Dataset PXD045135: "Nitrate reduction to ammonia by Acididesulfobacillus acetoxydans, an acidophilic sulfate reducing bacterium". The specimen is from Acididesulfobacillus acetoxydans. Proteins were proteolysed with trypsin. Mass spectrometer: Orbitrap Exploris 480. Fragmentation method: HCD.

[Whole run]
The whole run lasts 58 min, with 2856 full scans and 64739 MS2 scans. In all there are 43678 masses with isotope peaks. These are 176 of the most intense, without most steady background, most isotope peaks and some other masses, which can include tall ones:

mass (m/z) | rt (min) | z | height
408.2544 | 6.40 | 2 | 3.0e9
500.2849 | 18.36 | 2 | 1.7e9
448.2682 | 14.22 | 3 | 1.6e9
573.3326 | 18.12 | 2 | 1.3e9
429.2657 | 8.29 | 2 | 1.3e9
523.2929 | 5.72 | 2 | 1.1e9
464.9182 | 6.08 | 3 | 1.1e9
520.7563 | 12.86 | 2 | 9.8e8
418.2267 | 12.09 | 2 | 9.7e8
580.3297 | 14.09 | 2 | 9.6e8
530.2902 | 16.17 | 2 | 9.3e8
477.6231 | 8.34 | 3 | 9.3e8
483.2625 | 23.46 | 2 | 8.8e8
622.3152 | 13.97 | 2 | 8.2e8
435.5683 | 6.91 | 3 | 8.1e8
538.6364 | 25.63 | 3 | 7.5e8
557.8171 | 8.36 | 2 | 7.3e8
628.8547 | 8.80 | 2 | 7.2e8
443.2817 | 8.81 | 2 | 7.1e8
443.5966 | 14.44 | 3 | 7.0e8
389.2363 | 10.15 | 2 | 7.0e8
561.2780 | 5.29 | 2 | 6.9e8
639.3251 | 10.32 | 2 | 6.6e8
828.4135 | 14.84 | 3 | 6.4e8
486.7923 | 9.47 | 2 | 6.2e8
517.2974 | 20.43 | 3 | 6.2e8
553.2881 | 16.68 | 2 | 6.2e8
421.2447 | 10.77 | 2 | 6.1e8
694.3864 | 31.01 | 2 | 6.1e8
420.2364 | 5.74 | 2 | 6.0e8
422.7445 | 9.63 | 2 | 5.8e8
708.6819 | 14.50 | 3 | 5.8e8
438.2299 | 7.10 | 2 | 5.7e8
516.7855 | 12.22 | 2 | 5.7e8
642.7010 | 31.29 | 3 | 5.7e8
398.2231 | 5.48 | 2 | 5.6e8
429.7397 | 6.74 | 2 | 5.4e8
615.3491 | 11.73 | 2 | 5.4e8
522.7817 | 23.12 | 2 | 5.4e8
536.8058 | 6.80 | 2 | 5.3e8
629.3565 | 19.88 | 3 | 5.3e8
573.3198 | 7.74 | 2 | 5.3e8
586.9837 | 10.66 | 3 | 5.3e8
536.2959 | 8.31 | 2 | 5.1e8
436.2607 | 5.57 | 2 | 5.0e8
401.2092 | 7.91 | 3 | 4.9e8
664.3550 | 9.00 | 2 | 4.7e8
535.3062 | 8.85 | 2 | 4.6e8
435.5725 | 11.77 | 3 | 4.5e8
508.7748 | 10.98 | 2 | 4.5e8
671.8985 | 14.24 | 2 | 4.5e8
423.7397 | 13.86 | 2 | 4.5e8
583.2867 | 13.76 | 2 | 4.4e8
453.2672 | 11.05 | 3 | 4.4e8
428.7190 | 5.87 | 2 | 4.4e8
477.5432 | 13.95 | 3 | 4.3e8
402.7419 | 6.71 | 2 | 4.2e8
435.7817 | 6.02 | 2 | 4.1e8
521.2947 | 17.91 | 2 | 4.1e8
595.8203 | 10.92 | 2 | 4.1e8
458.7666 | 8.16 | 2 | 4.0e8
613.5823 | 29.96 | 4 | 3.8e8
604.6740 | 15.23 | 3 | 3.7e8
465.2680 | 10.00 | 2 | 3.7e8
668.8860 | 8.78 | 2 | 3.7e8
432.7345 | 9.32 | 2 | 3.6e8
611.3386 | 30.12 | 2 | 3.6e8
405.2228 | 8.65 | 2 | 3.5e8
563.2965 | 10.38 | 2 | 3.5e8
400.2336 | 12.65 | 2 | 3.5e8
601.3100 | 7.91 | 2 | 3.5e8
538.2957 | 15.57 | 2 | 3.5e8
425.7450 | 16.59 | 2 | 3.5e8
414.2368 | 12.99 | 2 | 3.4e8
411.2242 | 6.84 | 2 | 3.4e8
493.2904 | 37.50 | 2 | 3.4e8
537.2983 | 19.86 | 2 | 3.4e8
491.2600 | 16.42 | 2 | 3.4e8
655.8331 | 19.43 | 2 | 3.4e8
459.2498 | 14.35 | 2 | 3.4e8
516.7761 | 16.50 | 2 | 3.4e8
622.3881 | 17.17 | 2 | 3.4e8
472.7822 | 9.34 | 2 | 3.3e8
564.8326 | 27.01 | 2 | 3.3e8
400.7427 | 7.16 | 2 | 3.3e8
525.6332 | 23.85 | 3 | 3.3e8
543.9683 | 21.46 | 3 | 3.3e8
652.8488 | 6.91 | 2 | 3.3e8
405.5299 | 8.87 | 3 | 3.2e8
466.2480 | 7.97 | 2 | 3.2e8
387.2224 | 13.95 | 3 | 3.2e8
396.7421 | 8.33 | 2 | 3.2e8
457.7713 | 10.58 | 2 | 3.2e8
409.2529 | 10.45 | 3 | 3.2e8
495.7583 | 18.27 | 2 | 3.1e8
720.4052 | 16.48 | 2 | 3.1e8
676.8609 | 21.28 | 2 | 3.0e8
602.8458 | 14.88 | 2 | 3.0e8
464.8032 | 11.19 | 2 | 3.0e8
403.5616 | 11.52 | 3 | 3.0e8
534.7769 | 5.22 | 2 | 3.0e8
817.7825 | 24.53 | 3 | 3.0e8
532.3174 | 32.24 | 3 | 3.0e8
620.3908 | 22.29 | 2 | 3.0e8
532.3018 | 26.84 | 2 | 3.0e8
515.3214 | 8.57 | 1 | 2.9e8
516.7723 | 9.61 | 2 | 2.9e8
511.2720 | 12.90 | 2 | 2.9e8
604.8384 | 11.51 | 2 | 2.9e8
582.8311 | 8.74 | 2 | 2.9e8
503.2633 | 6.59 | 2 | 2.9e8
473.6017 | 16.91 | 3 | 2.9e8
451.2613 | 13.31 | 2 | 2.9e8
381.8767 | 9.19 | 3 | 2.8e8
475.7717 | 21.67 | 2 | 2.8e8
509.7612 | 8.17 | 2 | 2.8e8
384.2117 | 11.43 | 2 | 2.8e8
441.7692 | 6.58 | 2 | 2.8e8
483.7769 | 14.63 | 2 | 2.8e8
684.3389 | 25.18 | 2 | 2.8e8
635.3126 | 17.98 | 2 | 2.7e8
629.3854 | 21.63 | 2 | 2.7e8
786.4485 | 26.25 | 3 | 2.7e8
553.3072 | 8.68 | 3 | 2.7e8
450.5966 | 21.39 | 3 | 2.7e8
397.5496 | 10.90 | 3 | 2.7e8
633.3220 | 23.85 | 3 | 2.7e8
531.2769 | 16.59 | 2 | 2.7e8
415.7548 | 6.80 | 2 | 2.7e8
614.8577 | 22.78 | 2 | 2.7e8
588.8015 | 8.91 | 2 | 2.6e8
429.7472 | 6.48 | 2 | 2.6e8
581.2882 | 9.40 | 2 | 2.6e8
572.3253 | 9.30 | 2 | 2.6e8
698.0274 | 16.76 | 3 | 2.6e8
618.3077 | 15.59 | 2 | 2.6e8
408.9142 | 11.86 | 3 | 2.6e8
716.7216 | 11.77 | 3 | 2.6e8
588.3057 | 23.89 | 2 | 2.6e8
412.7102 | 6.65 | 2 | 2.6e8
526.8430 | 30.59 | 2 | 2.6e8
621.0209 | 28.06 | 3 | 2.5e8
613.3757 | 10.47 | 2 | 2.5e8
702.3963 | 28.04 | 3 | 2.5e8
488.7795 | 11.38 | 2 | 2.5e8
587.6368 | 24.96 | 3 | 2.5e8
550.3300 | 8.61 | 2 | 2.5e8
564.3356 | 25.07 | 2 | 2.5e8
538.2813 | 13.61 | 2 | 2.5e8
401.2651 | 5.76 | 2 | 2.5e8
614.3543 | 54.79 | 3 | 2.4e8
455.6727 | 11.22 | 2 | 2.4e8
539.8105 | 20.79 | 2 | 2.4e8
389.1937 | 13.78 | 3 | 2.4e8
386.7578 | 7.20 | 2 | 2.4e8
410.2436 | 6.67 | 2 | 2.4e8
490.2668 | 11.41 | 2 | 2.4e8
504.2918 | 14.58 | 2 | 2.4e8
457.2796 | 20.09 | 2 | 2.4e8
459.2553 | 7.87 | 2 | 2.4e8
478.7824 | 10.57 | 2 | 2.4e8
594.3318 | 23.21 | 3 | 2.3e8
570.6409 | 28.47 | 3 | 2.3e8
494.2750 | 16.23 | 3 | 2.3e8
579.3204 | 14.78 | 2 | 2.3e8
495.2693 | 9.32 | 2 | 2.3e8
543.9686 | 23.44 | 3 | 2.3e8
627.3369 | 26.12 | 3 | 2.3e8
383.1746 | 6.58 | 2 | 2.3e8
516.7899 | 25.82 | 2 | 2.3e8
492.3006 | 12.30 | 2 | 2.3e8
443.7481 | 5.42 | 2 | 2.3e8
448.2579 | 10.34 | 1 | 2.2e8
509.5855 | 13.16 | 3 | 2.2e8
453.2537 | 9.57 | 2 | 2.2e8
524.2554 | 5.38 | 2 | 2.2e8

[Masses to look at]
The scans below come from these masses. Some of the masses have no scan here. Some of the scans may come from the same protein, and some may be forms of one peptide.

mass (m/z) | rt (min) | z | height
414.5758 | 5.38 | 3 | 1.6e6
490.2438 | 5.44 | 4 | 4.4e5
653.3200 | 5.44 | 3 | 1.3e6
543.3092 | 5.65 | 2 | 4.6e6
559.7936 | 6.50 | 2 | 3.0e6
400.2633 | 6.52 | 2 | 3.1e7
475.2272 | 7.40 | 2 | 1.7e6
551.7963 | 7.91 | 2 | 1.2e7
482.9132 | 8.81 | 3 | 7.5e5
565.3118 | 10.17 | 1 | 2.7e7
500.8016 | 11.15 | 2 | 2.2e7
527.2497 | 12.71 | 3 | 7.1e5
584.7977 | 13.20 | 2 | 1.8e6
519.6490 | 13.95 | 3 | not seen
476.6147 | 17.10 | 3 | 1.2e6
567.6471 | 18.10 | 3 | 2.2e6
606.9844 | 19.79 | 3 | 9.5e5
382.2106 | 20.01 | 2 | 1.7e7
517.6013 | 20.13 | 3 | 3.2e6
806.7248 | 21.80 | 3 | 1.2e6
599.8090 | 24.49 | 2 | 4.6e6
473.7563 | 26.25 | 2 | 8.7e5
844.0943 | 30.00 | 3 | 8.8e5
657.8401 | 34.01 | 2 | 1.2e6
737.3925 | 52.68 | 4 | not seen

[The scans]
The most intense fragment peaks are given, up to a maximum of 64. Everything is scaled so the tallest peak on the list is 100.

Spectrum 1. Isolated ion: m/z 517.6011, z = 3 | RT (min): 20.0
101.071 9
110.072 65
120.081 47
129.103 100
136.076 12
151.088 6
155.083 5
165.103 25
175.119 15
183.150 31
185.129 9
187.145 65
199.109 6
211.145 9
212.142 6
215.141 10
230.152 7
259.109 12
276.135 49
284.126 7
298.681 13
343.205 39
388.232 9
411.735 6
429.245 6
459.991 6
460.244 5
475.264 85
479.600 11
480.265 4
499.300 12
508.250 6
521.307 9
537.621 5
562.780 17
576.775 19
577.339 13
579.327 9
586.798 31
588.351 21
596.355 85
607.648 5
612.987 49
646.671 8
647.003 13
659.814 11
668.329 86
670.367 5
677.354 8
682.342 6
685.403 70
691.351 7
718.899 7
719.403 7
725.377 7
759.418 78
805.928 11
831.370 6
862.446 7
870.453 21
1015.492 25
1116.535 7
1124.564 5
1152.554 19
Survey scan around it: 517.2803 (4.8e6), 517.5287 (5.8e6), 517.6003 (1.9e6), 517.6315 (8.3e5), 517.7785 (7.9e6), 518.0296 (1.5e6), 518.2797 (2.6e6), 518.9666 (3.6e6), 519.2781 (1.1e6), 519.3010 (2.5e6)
Fragment matches: 110.072: H immonium; 120.081: F immonium; 136.076: Y immonium; 175.119: y1; 187.145: a2; 215.141: b2; 429.245: y6++; 586.798: y9++; 659.814: y10-NH3++; 668.329: y10++
Suggested sequence: TLYGEEHELFRR isolated at M+1 (tentative)
Source protein: Acyl-CoA dehydrogenase/oxidase C-terminal (DEACI_1946, A0A8S0WFR7), if the peptide is right

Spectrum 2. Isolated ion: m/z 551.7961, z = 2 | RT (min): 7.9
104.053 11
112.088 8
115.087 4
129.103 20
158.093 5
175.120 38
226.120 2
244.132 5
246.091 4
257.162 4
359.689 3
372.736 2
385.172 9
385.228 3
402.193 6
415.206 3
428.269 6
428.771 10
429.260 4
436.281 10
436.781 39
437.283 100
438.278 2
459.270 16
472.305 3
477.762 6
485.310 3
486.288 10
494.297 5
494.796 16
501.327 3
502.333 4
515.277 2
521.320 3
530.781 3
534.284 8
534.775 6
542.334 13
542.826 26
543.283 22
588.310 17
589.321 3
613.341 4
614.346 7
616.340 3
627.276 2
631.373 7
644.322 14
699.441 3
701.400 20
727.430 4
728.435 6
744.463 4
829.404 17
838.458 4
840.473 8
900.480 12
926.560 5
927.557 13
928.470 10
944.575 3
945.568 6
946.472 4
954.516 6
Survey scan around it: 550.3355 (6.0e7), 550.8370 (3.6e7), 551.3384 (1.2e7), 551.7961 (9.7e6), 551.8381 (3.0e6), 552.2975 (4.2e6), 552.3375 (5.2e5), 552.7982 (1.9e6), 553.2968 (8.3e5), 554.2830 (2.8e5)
Fragment matches: 104.053: M immonium; 112.088: R-NH3 immonium; 158.093: y1-NH3; 175.120: y1; 246.091: b2; 257.162: y2-NH3; 385.172: b3-NH3; 402.193: b3; 415.206: b7++; 459.270: y4; 477.762: y8-NH3++; 515.277: b4; 543.283: prec-NH3++; 588.310: y5; 644.322: b5; 701.400: y6; 829.404: b7; 840.473: y7-NH3; 900.480: a8; 928.470: b8; 954.516: y8-NH3
Suggested sequence: MNRIEGQVR (firm)
Source protein: Metal-sensitive transcriptional repressor (DEACI_1057, A0A8S0WM96)

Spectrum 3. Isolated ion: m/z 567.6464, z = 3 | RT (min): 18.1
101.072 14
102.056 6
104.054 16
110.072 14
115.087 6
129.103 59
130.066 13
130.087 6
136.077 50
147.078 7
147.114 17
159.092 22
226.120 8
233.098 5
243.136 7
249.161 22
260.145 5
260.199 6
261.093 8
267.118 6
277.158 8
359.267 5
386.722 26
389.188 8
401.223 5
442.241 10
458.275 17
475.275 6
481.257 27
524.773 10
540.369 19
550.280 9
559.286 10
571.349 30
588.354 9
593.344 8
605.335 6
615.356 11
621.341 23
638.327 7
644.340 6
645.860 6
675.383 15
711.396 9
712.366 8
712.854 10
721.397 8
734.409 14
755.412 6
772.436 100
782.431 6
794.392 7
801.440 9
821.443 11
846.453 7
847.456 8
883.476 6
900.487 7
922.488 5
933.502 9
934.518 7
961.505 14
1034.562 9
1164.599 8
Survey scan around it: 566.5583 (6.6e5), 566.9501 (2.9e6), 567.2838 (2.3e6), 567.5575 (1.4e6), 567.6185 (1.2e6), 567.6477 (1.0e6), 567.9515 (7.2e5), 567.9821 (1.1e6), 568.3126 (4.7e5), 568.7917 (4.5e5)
Fragment matches: 101.072: Q immonium; 102.056: E immonium; 104.054: M immonium; 129.103: y1-H2O; 130.087: y1-NH3; 147.114: y1; 159.092: W immonium; 260.145: b2; 386.722: y7++; 389.188: b3; 401.223: b6++; 442.241: y8-NH3++; 588.354: y5; 615.356: b5; 675.383: y6; 721.397: y12++; 755.412: y7-NH3; 772.436: y7; 801.440: b6; 883.476: y8-NH3; 900.487: y8
Suggested sequence: MKEILWQPSGERVK (firm)
Source protein: Acetoacetate-CoA ligase/acetate-CoA ligase (DEACI_0118, A0A8S0WDS1)
Probable co-eluting peptide: RSTIYPQMVGHTIAVHDGRK (4+, m/z 567.31): 458.275: b4; 621.341: b5; 711.396: y6; 782.431: y7; 846.453: b7

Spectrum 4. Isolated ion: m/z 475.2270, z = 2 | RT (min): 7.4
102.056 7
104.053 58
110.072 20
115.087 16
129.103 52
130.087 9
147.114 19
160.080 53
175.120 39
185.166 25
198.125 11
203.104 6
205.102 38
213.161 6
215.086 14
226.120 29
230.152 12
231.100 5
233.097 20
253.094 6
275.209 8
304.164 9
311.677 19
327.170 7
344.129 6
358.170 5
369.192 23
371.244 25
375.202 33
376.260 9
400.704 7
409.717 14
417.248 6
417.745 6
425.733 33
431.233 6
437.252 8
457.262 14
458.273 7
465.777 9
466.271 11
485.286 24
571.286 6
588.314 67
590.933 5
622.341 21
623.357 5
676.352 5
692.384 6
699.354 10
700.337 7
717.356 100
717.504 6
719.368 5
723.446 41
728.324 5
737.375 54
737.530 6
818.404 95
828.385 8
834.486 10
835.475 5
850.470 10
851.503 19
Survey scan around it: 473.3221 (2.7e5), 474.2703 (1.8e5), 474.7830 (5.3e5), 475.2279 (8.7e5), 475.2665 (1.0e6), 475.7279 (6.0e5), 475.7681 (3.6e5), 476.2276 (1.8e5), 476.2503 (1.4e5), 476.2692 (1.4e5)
Fragment matches: 102.056: E immonium; 104.053: M immonium; 175.120: y1; 203.104: int TE-CO; 205.102: a2; 215.086: b2-H2O; 231.100: int TE; 233.097: b2; 304.164: y2; 344.129: b3-H2O; 358.170: y3-NH3; 375.202: y3; 400.704: y7-H2O++; 571.286: y5-NH3; 588.314: y5; 699.354: y6-H2O; 700.337: y6-NH3; 717.356: y6; 818.404: y7
Suggested sequence: MTENVAER (firm)
Source protein: Benzoate transport protein (DEACI_1583, A0A8S0X4N3)

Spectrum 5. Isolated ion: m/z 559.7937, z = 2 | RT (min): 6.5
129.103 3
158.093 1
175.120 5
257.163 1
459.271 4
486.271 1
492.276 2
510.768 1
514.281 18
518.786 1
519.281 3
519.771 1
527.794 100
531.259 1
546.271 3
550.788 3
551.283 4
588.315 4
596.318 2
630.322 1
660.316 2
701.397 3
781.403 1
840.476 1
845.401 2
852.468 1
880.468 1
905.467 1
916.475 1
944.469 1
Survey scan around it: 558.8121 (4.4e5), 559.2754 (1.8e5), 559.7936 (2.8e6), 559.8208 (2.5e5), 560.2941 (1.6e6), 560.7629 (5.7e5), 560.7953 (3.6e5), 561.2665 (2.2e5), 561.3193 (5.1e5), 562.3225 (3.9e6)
Compared with scan 2, the neutral mass is about 16.00 Da heavier. Recurring here: that scan's y1, y4, y5 and y6. Shifted by that mass: scan 2's b5 to 660.316, b7 to 845.401, b8 to 944.469.
Fragment matches: 158.093: y1-NH3; 175.120: y1; 257.163: y2-NH3; 459.271: y4; 486.271: y8++; 527.794: prec-CH4SO++; 550.788: prec-H2O++; 551.283: prec-NH3++; 588.315: y5; 596.318: b5-CH4SO; 660.316: b5; 701.397: y6; 781.403: b7-CH4SO; 840.476: y7-NH3; 845.401: b7; 880.468: b8-CH4SO; 916.475: a8; 944.469: b8
Suggested sequence: M[+15.9949]NRIEGQVR (firm)
Source protein: Metal-sensitive transcriptional repressor (DEACI_1057, A0A8S0WM96)

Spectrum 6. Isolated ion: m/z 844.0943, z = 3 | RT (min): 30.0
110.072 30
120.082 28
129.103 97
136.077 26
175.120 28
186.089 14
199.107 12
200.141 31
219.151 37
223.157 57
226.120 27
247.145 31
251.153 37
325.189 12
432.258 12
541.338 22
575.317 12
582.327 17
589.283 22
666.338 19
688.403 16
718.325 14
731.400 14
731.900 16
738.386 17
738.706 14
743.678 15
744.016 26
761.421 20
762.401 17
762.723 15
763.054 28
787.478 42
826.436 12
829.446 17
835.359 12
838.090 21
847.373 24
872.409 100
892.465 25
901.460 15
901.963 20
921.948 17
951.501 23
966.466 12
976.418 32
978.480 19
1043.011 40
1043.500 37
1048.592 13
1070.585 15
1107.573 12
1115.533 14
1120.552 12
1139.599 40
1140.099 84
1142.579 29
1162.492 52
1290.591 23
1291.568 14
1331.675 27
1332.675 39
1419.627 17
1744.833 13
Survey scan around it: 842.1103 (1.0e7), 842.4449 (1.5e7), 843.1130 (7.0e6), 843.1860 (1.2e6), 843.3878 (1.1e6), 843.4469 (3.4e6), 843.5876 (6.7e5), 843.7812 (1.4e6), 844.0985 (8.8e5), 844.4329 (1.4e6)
Fragment matches: 120.082: F immonium; 175.120: y1; 219.151: a2; 247.145: b2; 325.189: int VPQ; 575.317: b5; 582.327: int PQVEK; 589.283: y5; 688.403: b6; 718.325: y6; 787.478: b7; 838.090: prec-H2O+++; 847.373: y7; 872.409: y14++; 921.948: y15++; 976.418: y8; 978.480: y16++; 1043.011: y17++; 1142.579: y19++; 1162.492: y9; 1290.591: y10; 1419.627: y11
Suggested sequence: FVAKELVPQVEKWEEEGEMPR (firm)
Source protein: Acyl-CoA dehydrogenase/oxidase C-terminal (DEACI_1946, A0A8S0WFR7)

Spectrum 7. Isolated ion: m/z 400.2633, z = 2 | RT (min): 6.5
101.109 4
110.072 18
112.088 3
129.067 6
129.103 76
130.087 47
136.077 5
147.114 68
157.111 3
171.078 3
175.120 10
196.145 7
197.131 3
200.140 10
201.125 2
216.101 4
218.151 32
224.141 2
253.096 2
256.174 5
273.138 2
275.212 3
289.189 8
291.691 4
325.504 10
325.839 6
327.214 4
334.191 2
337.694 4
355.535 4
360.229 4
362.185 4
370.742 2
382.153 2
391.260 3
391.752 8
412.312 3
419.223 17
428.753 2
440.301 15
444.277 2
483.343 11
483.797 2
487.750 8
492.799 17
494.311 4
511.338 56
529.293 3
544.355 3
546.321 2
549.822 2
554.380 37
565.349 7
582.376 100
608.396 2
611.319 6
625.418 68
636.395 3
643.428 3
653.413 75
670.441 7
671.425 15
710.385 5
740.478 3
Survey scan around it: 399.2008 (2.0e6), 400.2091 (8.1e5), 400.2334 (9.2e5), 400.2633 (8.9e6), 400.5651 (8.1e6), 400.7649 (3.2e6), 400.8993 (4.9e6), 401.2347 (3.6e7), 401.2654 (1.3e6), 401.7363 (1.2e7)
Fragment matches: 101.109: K immonium; 112.088: R-NH3 immonium; 129.103: y1-H2O; 130.087: y1-NH3; 147.114: y1; 200.140: y2-H2O; 201.125: y2-NH3; 218.151: y2; 289.189: y3; 291.691: b6++; 327.214: b3; 360.229: y4; 391.260: prec-H2O++; 391.752: prec-NH3++; 440.301: b4; 483.343: a5; 494.311: b5-NH3; 511.338: b5; 554.380: a6; 565.349: b6-NH3; 582.376: b6; 625.418: a7; 653.413: b7
Suggested sequence: RVALAAAK (firm)
Source protein: Pyridoxal phosphate homeostasis protein (DEACI_0174, A0A8S0VYB7)

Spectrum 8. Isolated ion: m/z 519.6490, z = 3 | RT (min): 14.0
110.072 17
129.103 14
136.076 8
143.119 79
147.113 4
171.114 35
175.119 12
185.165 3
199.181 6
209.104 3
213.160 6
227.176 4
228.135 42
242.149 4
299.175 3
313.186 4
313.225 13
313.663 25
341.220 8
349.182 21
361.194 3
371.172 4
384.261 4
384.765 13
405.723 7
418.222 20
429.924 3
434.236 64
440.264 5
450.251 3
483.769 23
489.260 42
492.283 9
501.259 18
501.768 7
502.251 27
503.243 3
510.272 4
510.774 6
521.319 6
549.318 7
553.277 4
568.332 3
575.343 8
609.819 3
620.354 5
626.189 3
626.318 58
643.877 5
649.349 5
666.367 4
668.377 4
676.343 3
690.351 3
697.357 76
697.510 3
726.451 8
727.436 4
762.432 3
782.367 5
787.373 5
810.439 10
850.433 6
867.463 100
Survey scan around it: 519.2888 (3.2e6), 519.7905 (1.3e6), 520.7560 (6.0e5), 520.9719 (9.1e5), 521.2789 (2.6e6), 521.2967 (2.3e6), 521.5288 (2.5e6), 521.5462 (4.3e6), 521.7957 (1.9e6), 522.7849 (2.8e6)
Fragment matches: 110.072: H immonium; 129.103: y1-H2O; 143.119: a2; 147.113: y1; 171.114: b2; 568.332: y4; 575.343: y11++; 643.877: y12++; 649.349: b8; 762.432: b9
Suggested sequence: GIVHGAGGLLLQHRK isolated at M+1 (fair)
Source protein: Acetoacetate-CoA ligase/acetate-CoA ligase (DEACI_0118, A0A8S0WDS1), if the peptide is right

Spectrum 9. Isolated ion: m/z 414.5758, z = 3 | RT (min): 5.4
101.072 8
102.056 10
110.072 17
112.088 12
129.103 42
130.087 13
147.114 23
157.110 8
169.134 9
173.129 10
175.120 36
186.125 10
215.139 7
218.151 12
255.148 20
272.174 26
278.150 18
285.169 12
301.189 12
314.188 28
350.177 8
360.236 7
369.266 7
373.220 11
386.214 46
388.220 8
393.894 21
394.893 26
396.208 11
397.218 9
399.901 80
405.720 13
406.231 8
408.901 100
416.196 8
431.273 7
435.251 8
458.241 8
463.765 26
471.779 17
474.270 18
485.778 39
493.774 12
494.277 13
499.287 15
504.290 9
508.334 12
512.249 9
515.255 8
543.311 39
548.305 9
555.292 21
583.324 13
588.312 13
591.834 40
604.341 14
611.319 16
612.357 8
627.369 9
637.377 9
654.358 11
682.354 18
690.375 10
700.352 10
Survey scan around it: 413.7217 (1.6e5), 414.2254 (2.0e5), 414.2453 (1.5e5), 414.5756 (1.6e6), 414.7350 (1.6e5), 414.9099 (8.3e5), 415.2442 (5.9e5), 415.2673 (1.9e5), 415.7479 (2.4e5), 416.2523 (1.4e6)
Fragment matches: 102.056: E immonium; 112.088: R-NH3 immonium; 157.110: y1-H2O; 175.120: y1; 255.148: y2-NH3; 272.174: y2; 350.177: y6-H2O++; 369.266: b3; 373.220: y3; 408.901: prec-NH3+++; 435.251: b7++; 474.270: y4; 485.778: b8++; 493.774: y8++; 494.277: y8++ isotope; 508.334: b4-NH3; 543.311: y9++; 588.312: y5; 637.377: b5-NH3
Suggested sequence: RVIRENTTPR (firm)
Source protein: Acetoacetate-CoA ligase/acetate-CoA ligase (DEACI_0118, A0A8S0WDS1)

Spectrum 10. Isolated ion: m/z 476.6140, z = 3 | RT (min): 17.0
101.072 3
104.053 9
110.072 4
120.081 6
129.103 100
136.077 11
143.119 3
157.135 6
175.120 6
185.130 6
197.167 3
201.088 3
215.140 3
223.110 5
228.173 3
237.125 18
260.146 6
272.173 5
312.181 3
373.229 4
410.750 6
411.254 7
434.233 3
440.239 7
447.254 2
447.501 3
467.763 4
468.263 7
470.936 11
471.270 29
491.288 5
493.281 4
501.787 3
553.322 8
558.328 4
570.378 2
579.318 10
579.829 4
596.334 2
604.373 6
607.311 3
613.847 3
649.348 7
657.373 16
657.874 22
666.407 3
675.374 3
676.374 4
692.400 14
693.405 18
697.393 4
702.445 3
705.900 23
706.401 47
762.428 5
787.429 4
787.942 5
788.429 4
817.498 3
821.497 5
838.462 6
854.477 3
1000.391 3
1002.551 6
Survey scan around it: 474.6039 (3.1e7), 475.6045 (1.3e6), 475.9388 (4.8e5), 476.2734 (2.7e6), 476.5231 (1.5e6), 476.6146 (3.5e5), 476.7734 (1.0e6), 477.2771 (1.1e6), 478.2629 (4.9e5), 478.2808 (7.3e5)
Fragment matches: 101.072: Q immonium; 110.072: H immonium; 143.119: a2; 175.120: y1; 312.181: y2; 440.239: y3; 470.936: prec-NH3+++; 553.322: y4; 579.829: y11++; 649.348: b8; 666.407: y5; 762.428: b9
Suggested sequence: GIVHGAGGLLLQHR (good)
Source protein: Acetoacetate-CoA ligase/acetate-CoA ligase (DEACI_0118, A0A8S0WDS1)

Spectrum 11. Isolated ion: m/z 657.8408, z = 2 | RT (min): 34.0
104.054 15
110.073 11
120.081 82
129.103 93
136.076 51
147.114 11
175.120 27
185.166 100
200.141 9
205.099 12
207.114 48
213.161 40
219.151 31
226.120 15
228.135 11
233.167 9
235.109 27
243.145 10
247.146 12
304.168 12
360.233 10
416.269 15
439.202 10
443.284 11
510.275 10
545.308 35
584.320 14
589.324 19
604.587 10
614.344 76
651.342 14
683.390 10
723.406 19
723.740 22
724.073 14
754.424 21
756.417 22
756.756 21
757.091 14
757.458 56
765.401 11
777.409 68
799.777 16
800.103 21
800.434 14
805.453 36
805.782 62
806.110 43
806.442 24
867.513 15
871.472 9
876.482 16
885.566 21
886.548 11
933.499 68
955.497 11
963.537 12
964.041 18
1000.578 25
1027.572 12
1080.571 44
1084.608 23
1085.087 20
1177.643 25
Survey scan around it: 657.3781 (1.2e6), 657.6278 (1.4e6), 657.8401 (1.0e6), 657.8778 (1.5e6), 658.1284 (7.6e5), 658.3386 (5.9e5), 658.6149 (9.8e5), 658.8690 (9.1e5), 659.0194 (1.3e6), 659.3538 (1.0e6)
Fragment matches: 120.081: F immonium; 136.076: Y immonium; 175.120: y1; 207.114: a2; 235.109: b2; 304.168: int FGV; 439.202: b4; 614.344: y5; 777.409: y6; 876.482: y7; 933.499: y8; 1080.571: y9
Suggested sequence: AYFGVYPGVWR (firm)
Source protein: Acetoacetate-CoA ligase/acetate-CoA ligase (DEACI_0118, A0A8S0WDS1)
Probable co-eluting peptide: IRGEQVALMNLDIPDGLMNKFKK (4+, m/z 658.36): 147.114: y1; 584.320: b5; 683.390: b6; 754.424: b7; 867.513: b8; 1177.643: y10

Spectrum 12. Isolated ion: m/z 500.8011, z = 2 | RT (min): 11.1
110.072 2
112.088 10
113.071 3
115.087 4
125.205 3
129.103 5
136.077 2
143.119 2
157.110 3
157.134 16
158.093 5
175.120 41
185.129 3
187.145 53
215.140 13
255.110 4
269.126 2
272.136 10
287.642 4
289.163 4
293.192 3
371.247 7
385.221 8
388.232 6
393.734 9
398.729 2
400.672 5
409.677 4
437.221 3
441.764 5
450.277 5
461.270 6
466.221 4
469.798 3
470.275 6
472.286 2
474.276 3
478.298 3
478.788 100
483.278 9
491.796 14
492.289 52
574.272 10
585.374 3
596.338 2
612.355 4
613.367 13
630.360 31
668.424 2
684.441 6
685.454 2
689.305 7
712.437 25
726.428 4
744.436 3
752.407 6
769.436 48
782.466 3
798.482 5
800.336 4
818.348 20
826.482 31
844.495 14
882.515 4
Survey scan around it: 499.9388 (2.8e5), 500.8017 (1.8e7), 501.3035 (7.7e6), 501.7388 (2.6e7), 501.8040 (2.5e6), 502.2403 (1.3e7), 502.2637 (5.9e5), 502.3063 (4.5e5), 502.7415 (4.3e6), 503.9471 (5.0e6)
Fragment matches: 112.088: R-NH3 immonium; 157.110: y1-H2O; 158.093: y1-NH3; 175.120: y1; 187.145: a2; 215.140: b2; 272.136: y2-NH3; 289.163: y2; 385.221: y6-NH3++; 388.232: y3; 393.734: y6++; 441.764: y7-NH3++; 450.277: y7++; 491.796: prec-H2O++; 492.289: prec-NH3++; 585.374: a5; 596.338: b5-NH3; 612.355: y5-H2O; 613.367: b5; 630.360: y5; 684.441: a6; 712.437: b6; 769.436: y6-NH3; 798.482: a7; 826.482: b7; 882.515: y7-NH3
Suggested sequence: TIRELVNR (firm)
Source protein: Metal-sensitive transcriptional repressor (DEACI_1057, A0A8S0WM96)

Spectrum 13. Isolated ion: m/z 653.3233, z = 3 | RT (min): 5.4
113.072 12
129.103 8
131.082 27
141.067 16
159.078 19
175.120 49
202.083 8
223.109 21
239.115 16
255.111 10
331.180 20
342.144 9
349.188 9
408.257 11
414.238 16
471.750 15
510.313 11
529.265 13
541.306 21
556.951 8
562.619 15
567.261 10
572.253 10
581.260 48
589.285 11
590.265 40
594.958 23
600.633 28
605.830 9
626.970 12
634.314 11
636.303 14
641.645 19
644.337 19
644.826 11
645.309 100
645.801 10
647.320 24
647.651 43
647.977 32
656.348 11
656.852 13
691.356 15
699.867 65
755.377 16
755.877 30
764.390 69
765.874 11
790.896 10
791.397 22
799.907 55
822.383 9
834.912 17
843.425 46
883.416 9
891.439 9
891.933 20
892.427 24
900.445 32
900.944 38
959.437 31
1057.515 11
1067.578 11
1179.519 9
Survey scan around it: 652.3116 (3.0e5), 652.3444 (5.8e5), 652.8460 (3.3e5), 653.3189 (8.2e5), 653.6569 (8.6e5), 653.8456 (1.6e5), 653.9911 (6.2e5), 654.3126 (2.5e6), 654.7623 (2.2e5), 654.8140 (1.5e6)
Fragment matches: 131.082: a2; 141.067: b2-H2O; 159.078: b2; 175.120: y1; 202.083: int NS; 255.111: b3-H2O; 342.144: b4-H2O; 408.257: y6++; 541.306: y8++; 562.619: y14+++; 600.633: y15+++; 605.830: y9++; 634.314: y16+++; 647.320: prec-H2O+++; 647.651: prec-NH3+++; 656.348: y10++; 656.852: y10++ isotope; 691.356: y11-NH3++; 699.867: y11++; 755.377: y12-H2O++; 755.877: y12-NH3++; 764.390: y12++; 790.896: y13-H2O++; 791.397: y13-NH3++; 799.907: y13++; 834.912: y14-NH3++; 843.425: y14++; 883.416: b16-H2O++; 891.439: y15-H2O++; 891.933: y15-NH3++; 892.427: b16++; 900.445: y15++; 900.944: y15++ isotope
Suggested sequence: GTNSAESTEHENRTLRR (firm)
Source protein: Acetoacetate-CoA ligase/acetate-CoA ligase (DEACI_0118, A0A8S0WDS1)

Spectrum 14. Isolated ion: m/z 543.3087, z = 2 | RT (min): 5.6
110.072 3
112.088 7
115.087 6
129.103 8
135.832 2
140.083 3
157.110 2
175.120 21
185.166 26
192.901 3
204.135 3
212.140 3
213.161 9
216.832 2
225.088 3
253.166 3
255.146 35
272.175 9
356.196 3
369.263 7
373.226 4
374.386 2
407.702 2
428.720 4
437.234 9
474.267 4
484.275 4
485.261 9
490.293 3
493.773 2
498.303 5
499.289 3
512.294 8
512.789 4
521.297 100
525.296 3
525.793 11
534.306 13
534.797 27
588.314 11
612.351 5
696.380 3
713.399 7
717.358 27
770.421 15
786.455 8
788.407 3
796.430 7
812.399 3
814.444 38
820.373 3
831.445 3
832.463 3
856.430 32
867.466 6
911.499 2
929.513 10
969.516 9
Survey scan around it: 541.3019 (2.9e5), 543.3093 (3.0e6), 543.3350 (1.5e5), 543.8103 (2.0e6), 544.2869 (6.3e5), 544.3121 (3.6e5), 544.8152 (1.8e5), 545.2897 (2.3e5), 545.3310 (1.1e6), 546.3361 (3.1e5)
Compared with scan 9, this peptide measures about 156.10 Da lighter. Shared peaks include scan 9's y1, y2, y3, y4, y5 and y8++. Moved by the same mass: that scan's b3 to 213.161 (b2 here).
Fragment matches: 112.088: R-NH3 immonium; 157.110: y1-H2O; 175.120: y1; 185.166: a2; 213.161: b2; 255.146: y2-NH3; 272.175: y2; 356.196: y3-NH3; 369.263: b3; 373.226: y3; 428.720: y7-NH3++; 437.234: y7++; 474.267: y4; 485.261: y8-NH3++; 493.773: y8++; 498.303: b4; 534.306: prec-H2O++; 534.797: prec-NH3++; 588.314: y5; 612.351: b5; 696.380: b6-NH3; 713.399: b6; 717.358: y6; 786.455: a7; 796.430: b7-H2O; 814.444: b7; 856.430: y7-NH3; 911.499: b8; 969.516: y8-NH3
Suggested sequence: VIRENTTPR (firm)
Source protein: Acetoacetate-CoA ligase/acetate-CoA ligase (DEACI_0118, A0A8S0WDS1)

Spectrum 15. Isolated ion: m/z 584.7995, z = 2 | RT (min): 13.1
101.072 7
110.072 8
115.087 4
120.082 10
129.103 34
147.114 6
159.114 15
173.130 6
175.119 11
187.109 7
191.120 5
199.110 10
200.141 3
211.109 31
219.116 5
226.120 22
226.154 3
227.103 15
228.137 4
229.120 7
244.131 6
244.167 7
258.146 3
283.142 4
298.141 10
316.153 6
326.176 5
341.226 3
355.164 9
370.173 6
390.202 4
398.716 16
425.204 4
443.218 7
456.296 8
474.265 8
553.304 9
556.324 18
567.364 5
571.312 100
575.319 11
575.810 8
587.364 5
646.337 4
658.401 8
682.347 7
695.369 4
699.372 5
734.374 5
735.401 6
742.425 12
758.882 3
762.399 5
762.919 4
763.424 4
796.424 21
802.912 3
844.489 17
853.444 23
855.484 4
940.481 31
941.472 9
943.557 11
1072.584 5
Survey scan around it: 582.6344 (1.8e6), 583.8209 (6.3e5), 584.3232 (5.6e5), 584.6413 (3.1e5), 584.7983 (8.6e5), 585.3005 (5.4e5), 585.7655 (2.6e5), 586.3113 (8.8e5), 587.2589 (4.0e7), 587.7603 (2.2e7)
Fragment matches: 101.072: Q immonium; 129.103: y1-H2O; 147.114: y1; 159.114: int VS-CO; 187.109: int VS; 199.110: int PT; 211.109: b2-H2O; 226.120: int PQ; 229.120: b2; 244.131: int VSG; 258.146: y2-H2O; 283.142: int GPQ; 298.141: b3-H2O; 316.153: b3; 355.164: b4-H2O; 370.173: int SGPQ; 390.202: y7-NH3++; 398.716: y7++; 425.204: int PPTE; 553.304: y5-H2O; 571.312: y5; 682.347: y6-NH3; 699.372: y6; 796.424: y7; 853.444: y8; 940.481: y9
Suggested sequence: [+42.0106]-SVSGPQPPTEK (firm)
Source protein: Uncharacterized protein (DEACI_2498, A0A8S0W8G7)

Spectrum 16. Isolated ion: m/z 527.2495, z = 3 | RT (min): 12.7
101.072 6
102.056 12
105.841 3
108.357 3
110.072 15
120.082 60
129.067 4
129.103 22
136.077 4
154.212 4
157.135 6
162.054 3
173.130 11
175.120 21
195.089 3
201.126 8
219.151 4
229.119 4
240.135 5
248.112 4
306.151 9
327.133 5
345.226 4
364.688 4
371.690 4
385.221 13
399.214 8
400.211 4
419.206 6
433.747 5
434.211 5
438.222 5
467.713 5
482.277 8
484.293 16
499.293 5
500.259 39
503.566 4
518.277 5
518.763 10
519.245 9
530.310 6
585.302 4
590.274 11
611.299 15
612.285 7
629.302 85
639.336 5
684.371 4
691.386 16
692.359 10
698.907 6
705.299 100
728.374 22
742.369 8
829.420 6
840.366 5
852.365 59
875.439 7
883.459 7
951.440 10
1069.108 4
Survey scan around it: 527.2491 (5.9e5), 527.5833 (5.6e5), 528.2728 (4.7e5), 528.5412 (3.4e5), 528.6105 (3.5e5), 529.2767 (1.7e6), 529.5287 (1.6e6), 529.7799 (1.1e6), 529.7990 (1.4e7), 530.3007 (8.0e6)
Fragment matches: 102.056: E immonium; 110.072: H immonium; 120.082: F immonium; 175.120: y1; 201.126: int VE-CO; 229.119: int VE; 306.151: y5-H2O++; 364.688: y6++; 399.214: y3; 419.206: b3; 438.222: y7++; 467.713: b8-NH3++; 500.259: y4; 590.274: b5; 611.299: y5-H2O; 612.285: y5-NH3; 629.302: y5; 705.299: b6; 728.374: y6; 852.365: b7; 875.439: y7; 951.440: b8
Suggested sequence: RFDNGDFVETSHR (firm)
Source protein: Mannonate dehydratase (uxuA, A0A8S0X1N7)

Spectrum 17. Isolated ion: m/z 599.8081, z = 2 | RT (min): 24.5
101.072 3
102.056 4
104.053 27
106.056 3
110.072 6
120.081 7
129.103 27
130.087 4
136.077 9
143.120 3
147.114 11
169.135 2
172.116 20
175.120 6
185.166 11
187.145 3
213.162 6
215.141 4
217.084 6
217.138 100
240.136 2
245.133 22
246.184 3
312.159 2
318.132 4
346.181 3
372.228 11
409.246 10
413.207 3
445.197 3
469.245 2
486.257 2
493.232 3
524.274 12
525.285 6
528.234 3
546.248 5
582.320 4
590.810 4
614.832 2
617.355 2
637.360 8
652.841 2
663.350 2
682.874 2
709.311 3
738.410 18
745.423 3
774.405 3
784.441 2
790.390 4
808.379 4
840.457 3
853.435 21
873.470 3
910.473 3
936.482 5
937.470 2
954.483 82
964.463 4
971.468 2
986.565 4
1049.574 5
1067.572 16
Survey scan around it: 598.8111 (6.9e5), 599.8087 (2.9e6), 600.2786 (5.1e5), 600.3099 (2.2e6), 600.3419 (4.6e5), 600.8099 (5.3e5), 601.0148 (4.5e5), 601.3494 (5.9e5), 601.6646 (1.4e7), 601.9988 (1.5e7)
Fragment matches: 104.053: M immonium; 129.103: y1-H2O; 130.087: y1-NH3; 136.077: Y immonium; 147.114: y1; 187.145: int LT-CO; 215.141: int LT; 217.084: int TD; 217.138: a2; 245.133: b2; 246.184: y2; 318.132: int TDT; 346.181: b3; 409.246: y3; 445.197: int DTID; 493.232: int TIDY; 524.274: y4; 525.285: y9-H2O++; 637.360: y5; 738.410: y6; 853.435: y7; 936.482: y8-H2O; 954.483: y8; 1067.572: y9
Suggested sequence: MLTDTIDYVK (firm)
Source protein: Acyl-CoA dehydrogenase/oxidase C-terminal (DEACI_1946, A0A8S0WFR7)

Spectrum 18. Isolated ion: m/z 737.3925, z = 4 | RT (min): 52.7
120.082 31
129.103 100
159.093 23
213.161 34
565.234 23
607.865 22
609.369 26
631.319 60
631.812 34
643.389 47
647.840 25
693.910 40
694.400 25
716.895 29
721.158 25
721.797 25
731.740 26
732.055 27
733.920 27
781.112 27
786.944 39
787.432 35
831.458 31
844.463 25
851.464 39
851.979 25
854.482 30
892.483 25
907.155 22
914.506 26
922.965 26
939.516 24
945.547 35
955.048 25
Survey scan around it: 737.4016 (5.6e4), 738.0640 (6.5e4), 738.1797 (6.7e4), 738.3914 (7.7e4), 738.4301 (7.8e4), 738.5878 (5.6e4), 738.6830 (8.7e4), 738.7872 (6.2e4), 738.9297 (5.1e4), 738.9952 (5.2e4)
Fragment matches: no ion series assigned
Suggested sequence: no peptide assigned

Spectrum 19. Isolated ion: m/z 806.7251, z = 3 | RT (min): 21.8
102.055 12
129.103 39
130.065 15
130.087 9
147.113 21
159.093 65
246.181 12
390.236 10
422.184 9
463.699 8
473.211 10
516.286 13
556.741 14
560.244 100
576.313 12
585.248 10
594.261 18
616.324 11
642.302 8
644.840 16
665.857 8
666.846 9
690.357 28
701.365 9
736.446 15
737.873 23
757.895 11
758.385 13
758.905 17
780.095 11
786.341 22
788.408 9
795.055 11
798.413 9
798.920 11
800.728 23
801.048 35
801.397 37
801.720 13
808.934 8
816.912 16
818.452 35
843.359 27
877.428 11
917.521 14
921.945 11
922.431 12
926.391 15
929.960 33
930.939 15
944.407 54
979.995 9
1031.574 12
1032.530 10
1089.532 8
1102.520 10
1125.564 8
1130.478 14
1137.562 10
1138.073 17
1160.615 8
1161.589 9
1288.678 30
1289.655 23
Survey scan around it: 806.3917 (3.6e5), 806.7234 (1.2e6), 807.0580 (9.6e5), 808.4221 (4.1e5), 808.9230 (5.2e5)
Fragment matches: 102.055: E immonium; 129.103: y1-H2O; 130.087: y1-NH3; 147.113: y1; 159.093: W immonium; 246.181: y2; 390.236: y4; 422.184: b9++; 463.699: b10-H2O++; 516.286: y9++; 556.741: b11-H2O++; 560.244: b6; 576.313: y5; 585.248: b12-H2O++; 594.261: b12++; 616.324: y11++; 644.840: y12++; 690.357: y6; 737.873: y13++; 786.341: b8; 788.408: y14++; 800.728: prec-H2O+++; 801.048: prec-NH3+++; 816.912: y15++; 818.452: y7; 843.359: b9; 917.521: y8; 926.391: b10-H2O; 929.960: y17++; 944.407: b10; 1031.574: y9; 1130.478: b11; 1160.615: y10; 1288.678: y12
Suggested sequence: RGGSSDPEGTWGAENVKNWGSVK (firm)
Source protein: Acetoacetate-CoA ligase/acetate-CoA ligase (DEACI_0118, A0A8S0WDS1)

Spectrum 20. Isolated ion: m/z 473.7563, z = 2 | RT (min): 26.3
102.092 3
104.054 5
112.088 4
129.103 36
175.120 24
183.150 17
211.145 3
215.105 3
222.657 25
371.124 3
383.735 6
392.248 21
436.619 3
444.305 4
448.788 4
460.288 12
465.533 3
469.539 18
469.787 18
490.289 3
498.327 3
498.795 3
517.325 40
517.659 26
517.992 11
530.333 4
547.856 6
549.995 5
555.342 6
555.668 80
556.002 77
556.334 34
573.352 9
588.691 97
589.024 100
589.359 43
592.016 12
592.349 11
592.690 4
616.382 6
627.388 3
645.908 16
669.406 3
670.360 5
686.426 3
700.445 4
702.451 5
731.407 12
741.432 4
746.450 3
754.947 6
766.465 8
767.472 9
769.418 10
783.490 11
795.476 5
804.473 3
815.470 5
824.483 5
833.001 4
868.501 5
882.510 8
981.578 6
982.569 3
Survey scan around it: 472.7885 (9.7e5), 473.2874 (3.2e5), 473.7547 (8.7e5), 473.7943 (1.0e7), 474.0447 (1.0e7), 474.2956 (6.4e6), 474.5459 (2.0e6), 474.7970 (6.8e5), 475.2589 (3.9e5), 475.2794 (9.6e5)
Fragment matches: 104.054: M immonium; 112.088: R-NH3 immonium; 175.120: y1; 530.333: y4; 700.445: y6; 815.470: y7
Suggested sequence: MDAVELLR (good)
Source protein: Ferric uptake regulator family (DEACI_0218, A0A8S0XCX5)

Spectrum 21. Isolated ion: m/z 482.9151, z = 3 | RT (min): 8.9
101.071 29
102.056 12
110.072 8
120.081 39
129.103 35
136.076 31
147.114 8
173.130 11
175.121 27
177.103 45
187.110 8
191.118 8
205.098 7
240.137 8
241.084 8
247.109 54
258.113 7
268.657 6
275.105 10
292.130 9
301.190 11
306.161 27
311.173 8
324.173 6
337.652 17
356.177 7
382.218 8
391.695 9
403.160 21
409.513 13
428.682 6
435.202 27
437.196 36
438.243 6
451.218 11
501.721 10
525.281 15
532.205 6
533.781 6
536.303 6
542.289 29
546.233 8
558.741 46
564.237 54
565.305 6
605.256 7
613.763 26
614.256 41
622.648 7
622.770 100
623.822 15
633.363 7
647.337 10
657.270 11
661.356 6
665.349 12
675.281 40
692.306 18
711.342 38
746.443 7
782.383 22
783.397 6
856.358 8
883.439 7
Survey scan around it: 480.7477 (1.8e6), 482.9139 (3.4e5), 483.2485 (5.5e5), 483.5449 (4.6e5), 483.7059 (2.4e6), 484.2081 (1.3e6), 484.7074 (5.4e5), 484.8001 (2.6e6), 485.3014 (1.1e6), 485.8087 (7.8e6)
Fragment matches: 102.056: E immonium; 110.072: H immonium; 120.081: F immonium; 129.103: y1-H2O; 147.114: y1; 301.190: y3; 324.173: b5-H2O++; 356.177: y7++; 391.695: y8++; 438.243: y4; 451.218: b3; 525.281: y5; 647.337: b5-H2O; 665.349: b5; 711.342: y7; 782.383: y8; 883.439: y9
Suggested sequence: M[+15.9949]RFLTAGESHGPK (firm)
Source protein: Chorismate synthase (aroC, A0A8S0XXA5)

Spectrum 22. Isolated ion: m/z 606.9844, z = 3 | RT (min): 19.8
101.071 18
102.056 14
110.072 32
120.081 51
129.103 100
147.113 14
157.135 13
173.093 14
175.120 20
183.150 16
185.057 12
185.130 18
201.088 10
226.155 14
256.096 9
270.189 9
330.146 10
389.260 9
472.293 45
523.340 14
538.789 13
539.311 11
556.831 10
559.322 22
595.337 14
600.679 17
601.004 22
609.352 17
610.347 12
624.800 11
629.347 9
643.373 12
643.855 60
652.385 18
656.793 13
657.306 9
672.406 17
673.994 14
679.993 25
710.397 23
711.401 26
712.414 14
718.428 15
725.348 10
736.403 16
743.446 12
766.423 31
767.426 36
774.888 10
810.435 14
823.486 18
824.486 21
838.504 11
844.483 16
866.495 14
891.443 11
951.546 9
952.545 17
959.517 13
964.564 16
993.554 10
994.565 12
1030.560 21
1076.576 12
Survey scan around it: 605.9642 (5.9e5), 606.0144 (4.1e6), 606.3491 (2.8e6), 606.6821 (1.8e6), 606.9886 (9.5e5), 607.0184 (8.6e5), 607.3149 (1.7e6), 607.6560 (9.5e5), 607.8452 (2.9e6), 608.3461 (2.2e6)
Fragment matches: 101.071: Q immonium; 102.056: a1; 110.072: H immonium; 120.081: F immonium; 129.103: y1-H2O; 147.113: y1; 173.093: a2; 201.088: b2; 330.146: b3-H2O; 538.789: y9++; 595.337: y10++; 643.855: y11++; 725.348: b7-H2O; 736.403: y13++; 891.443: y7; 1076.576: y9
Suggested sequence: EAFGQPIGKFQHNAFK (good)
Source protein: Acyl-CoA dehydrogenase/oxidase C-terminal (DEACI_1946, A0A8S0WFR7)
Probable co-eluting peptide: RLPGVENVQLTHPSIR (3+, m/z 606.01): 175.120: y1; 472.293: y4; 523.340: b5; 609.352: y5; 652.385: b6; 710.397: y6; 766.423: b7; 823.486: y7; 951.546: y8; 993.554: b9

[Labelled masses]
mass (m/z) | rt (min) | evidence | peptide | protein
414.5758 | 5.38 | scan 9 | RVIRENTTPR | Acetoacetate-CoA ligase/acetate-CoA ligase (A0A8S0WDS1)
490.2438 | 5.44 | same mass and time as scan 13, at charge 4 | GTNSAESTEHENRTLRR | Acetoacetate-CoA ligase/acetate-CoA ligase (A0A8S0WDS1)
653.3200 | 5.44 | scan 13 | GTNSAESTEHENRTLRR | Acetoacetate-CoA ligase/acetate-CoA ligase (A0A8S0WDS1)
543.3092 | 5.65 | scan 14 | VIRENTTPR | Acetoacetate-CoA ligase/acetate-CoA ligase (A0A8S0WDS1)
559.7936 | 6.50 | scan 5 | M[+15.9949]NRIEGQVR | Metal-sensitive transcriptional repressor (A0A8S0WM96)
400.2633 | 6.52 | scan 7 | RVALAAAK | Pyridoxal phosphate homeostasis protein (A0A8S0VYB7)
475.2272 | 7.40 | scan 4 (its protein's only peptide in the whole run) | MTENVAER | Benzoate transport protein (A0A8S0X4N3) (rests on one peptide)
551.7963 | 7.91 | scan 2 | MNRIEGQVR | Metal-sensitive transcriptional repressor (A0A8S0WM96)
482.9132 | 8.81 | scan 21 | M[+15.9949]RFLTAGESHGPK | aroC
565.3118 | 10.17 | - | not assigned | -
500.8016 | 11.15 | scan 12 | TIRELVNR | Metal-sensitive transcriptional repressor (A0A8S0WM96)
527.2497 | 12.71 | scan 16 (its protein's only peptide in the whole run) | RFDNGDFVETSHR | uxuA (rests on one peptide)
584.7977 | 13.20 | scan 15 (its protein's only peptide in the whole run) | [+42.0106]-SVSGPQPPTEK | Uncharacterized protein (A0A8S0W8G7) (rests on one peptide)
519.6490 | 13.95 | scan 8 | GIVHGAGGLLLQHRK isolated at M+1 (uncertain) | Acetoacetate-CoA ligase/acetate-CoA ligase (A0A8S0WDS1), if the peptide is right
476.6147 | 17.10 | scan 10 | GIVHGAGGLLLQHR | Acetoacetate-CoA ligase/acetate-CoA ligase (A0A8S0WDS1)
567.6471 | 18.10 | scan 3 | MKEILWQPSGERVK | Acetoacetate-CoA ligase/acetate-CoA ligase (A0A8S0WDS1)
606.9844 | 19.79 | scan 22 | EAFGQPIGKFQHNAFK | Acyl-CoA dehydrogenase/oxidase C-terminal (A0A8S0WFR7)
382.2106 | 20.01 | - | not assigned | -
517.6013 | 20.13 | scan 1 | TLYGEEHELFRR isolated at M+1 (uncertain) | Acyl-CoA dehydrogenase/oxidase C-terminal (A0A8S0WFR7), if the peptide is right
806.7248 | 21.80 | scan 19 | RGGSSDPEGTWGAENVKNWGSVK | Acetoacetate-CoA ligase/acetate-CoA ligase (A0A8S0WDS1)
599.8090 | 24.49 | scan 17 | MLTDTIDYVK | Acyl-CoA dehydrogenase/oxidase C-terminal (A0A8S0WFR7)
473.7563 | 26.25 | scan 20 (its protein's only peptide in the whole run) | MDAVELLR | Ferric uptake regulator family (A0A8S0XCX5) (rests on one peptide)
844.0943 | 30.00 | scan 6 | FVAKELVPQVEKWEEEGEMPR | Acyl-CoA dehydrogenase/oxidase C-terminal (A0A8S0WFR7)
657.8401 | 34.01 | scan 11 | AYFGVYPGVWR | Acetoacetate-CoA ligase/acetate-CoA ligase (A0A8S0WDS1)
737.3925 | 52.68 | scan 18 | not assigned | -

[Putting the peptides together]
- Scans 2, 5 and 12: 2 peptides of Metal-sensitive transcriptional repressor (DEACI_1057, A0A8S0WM96). These scans cover residues 28-44 of its 110 residues.
- Scans 3, 9, 10, 11, 13, 14 and 19: 7 peptides of Acetoacetate-CoA ligase/acetate-CoA ligase (DEACI_0118, A0A8S0WDS1). These scans cover residues 1-14, 272-294, 301-317, 363-376, 574-584 and 668-677 of its 735 residues. Scan 8 may belong here too.
- Scans 6, 17 and 22: 3 peptides of Acyl-CoA dehydrogenase/oxidase C-terminal (DEACI_1946, A0A8S0WFR7). These scans cover residues 18-38, 255-264 and 267-282 of its 377 residues. Scan 1 may belong here too.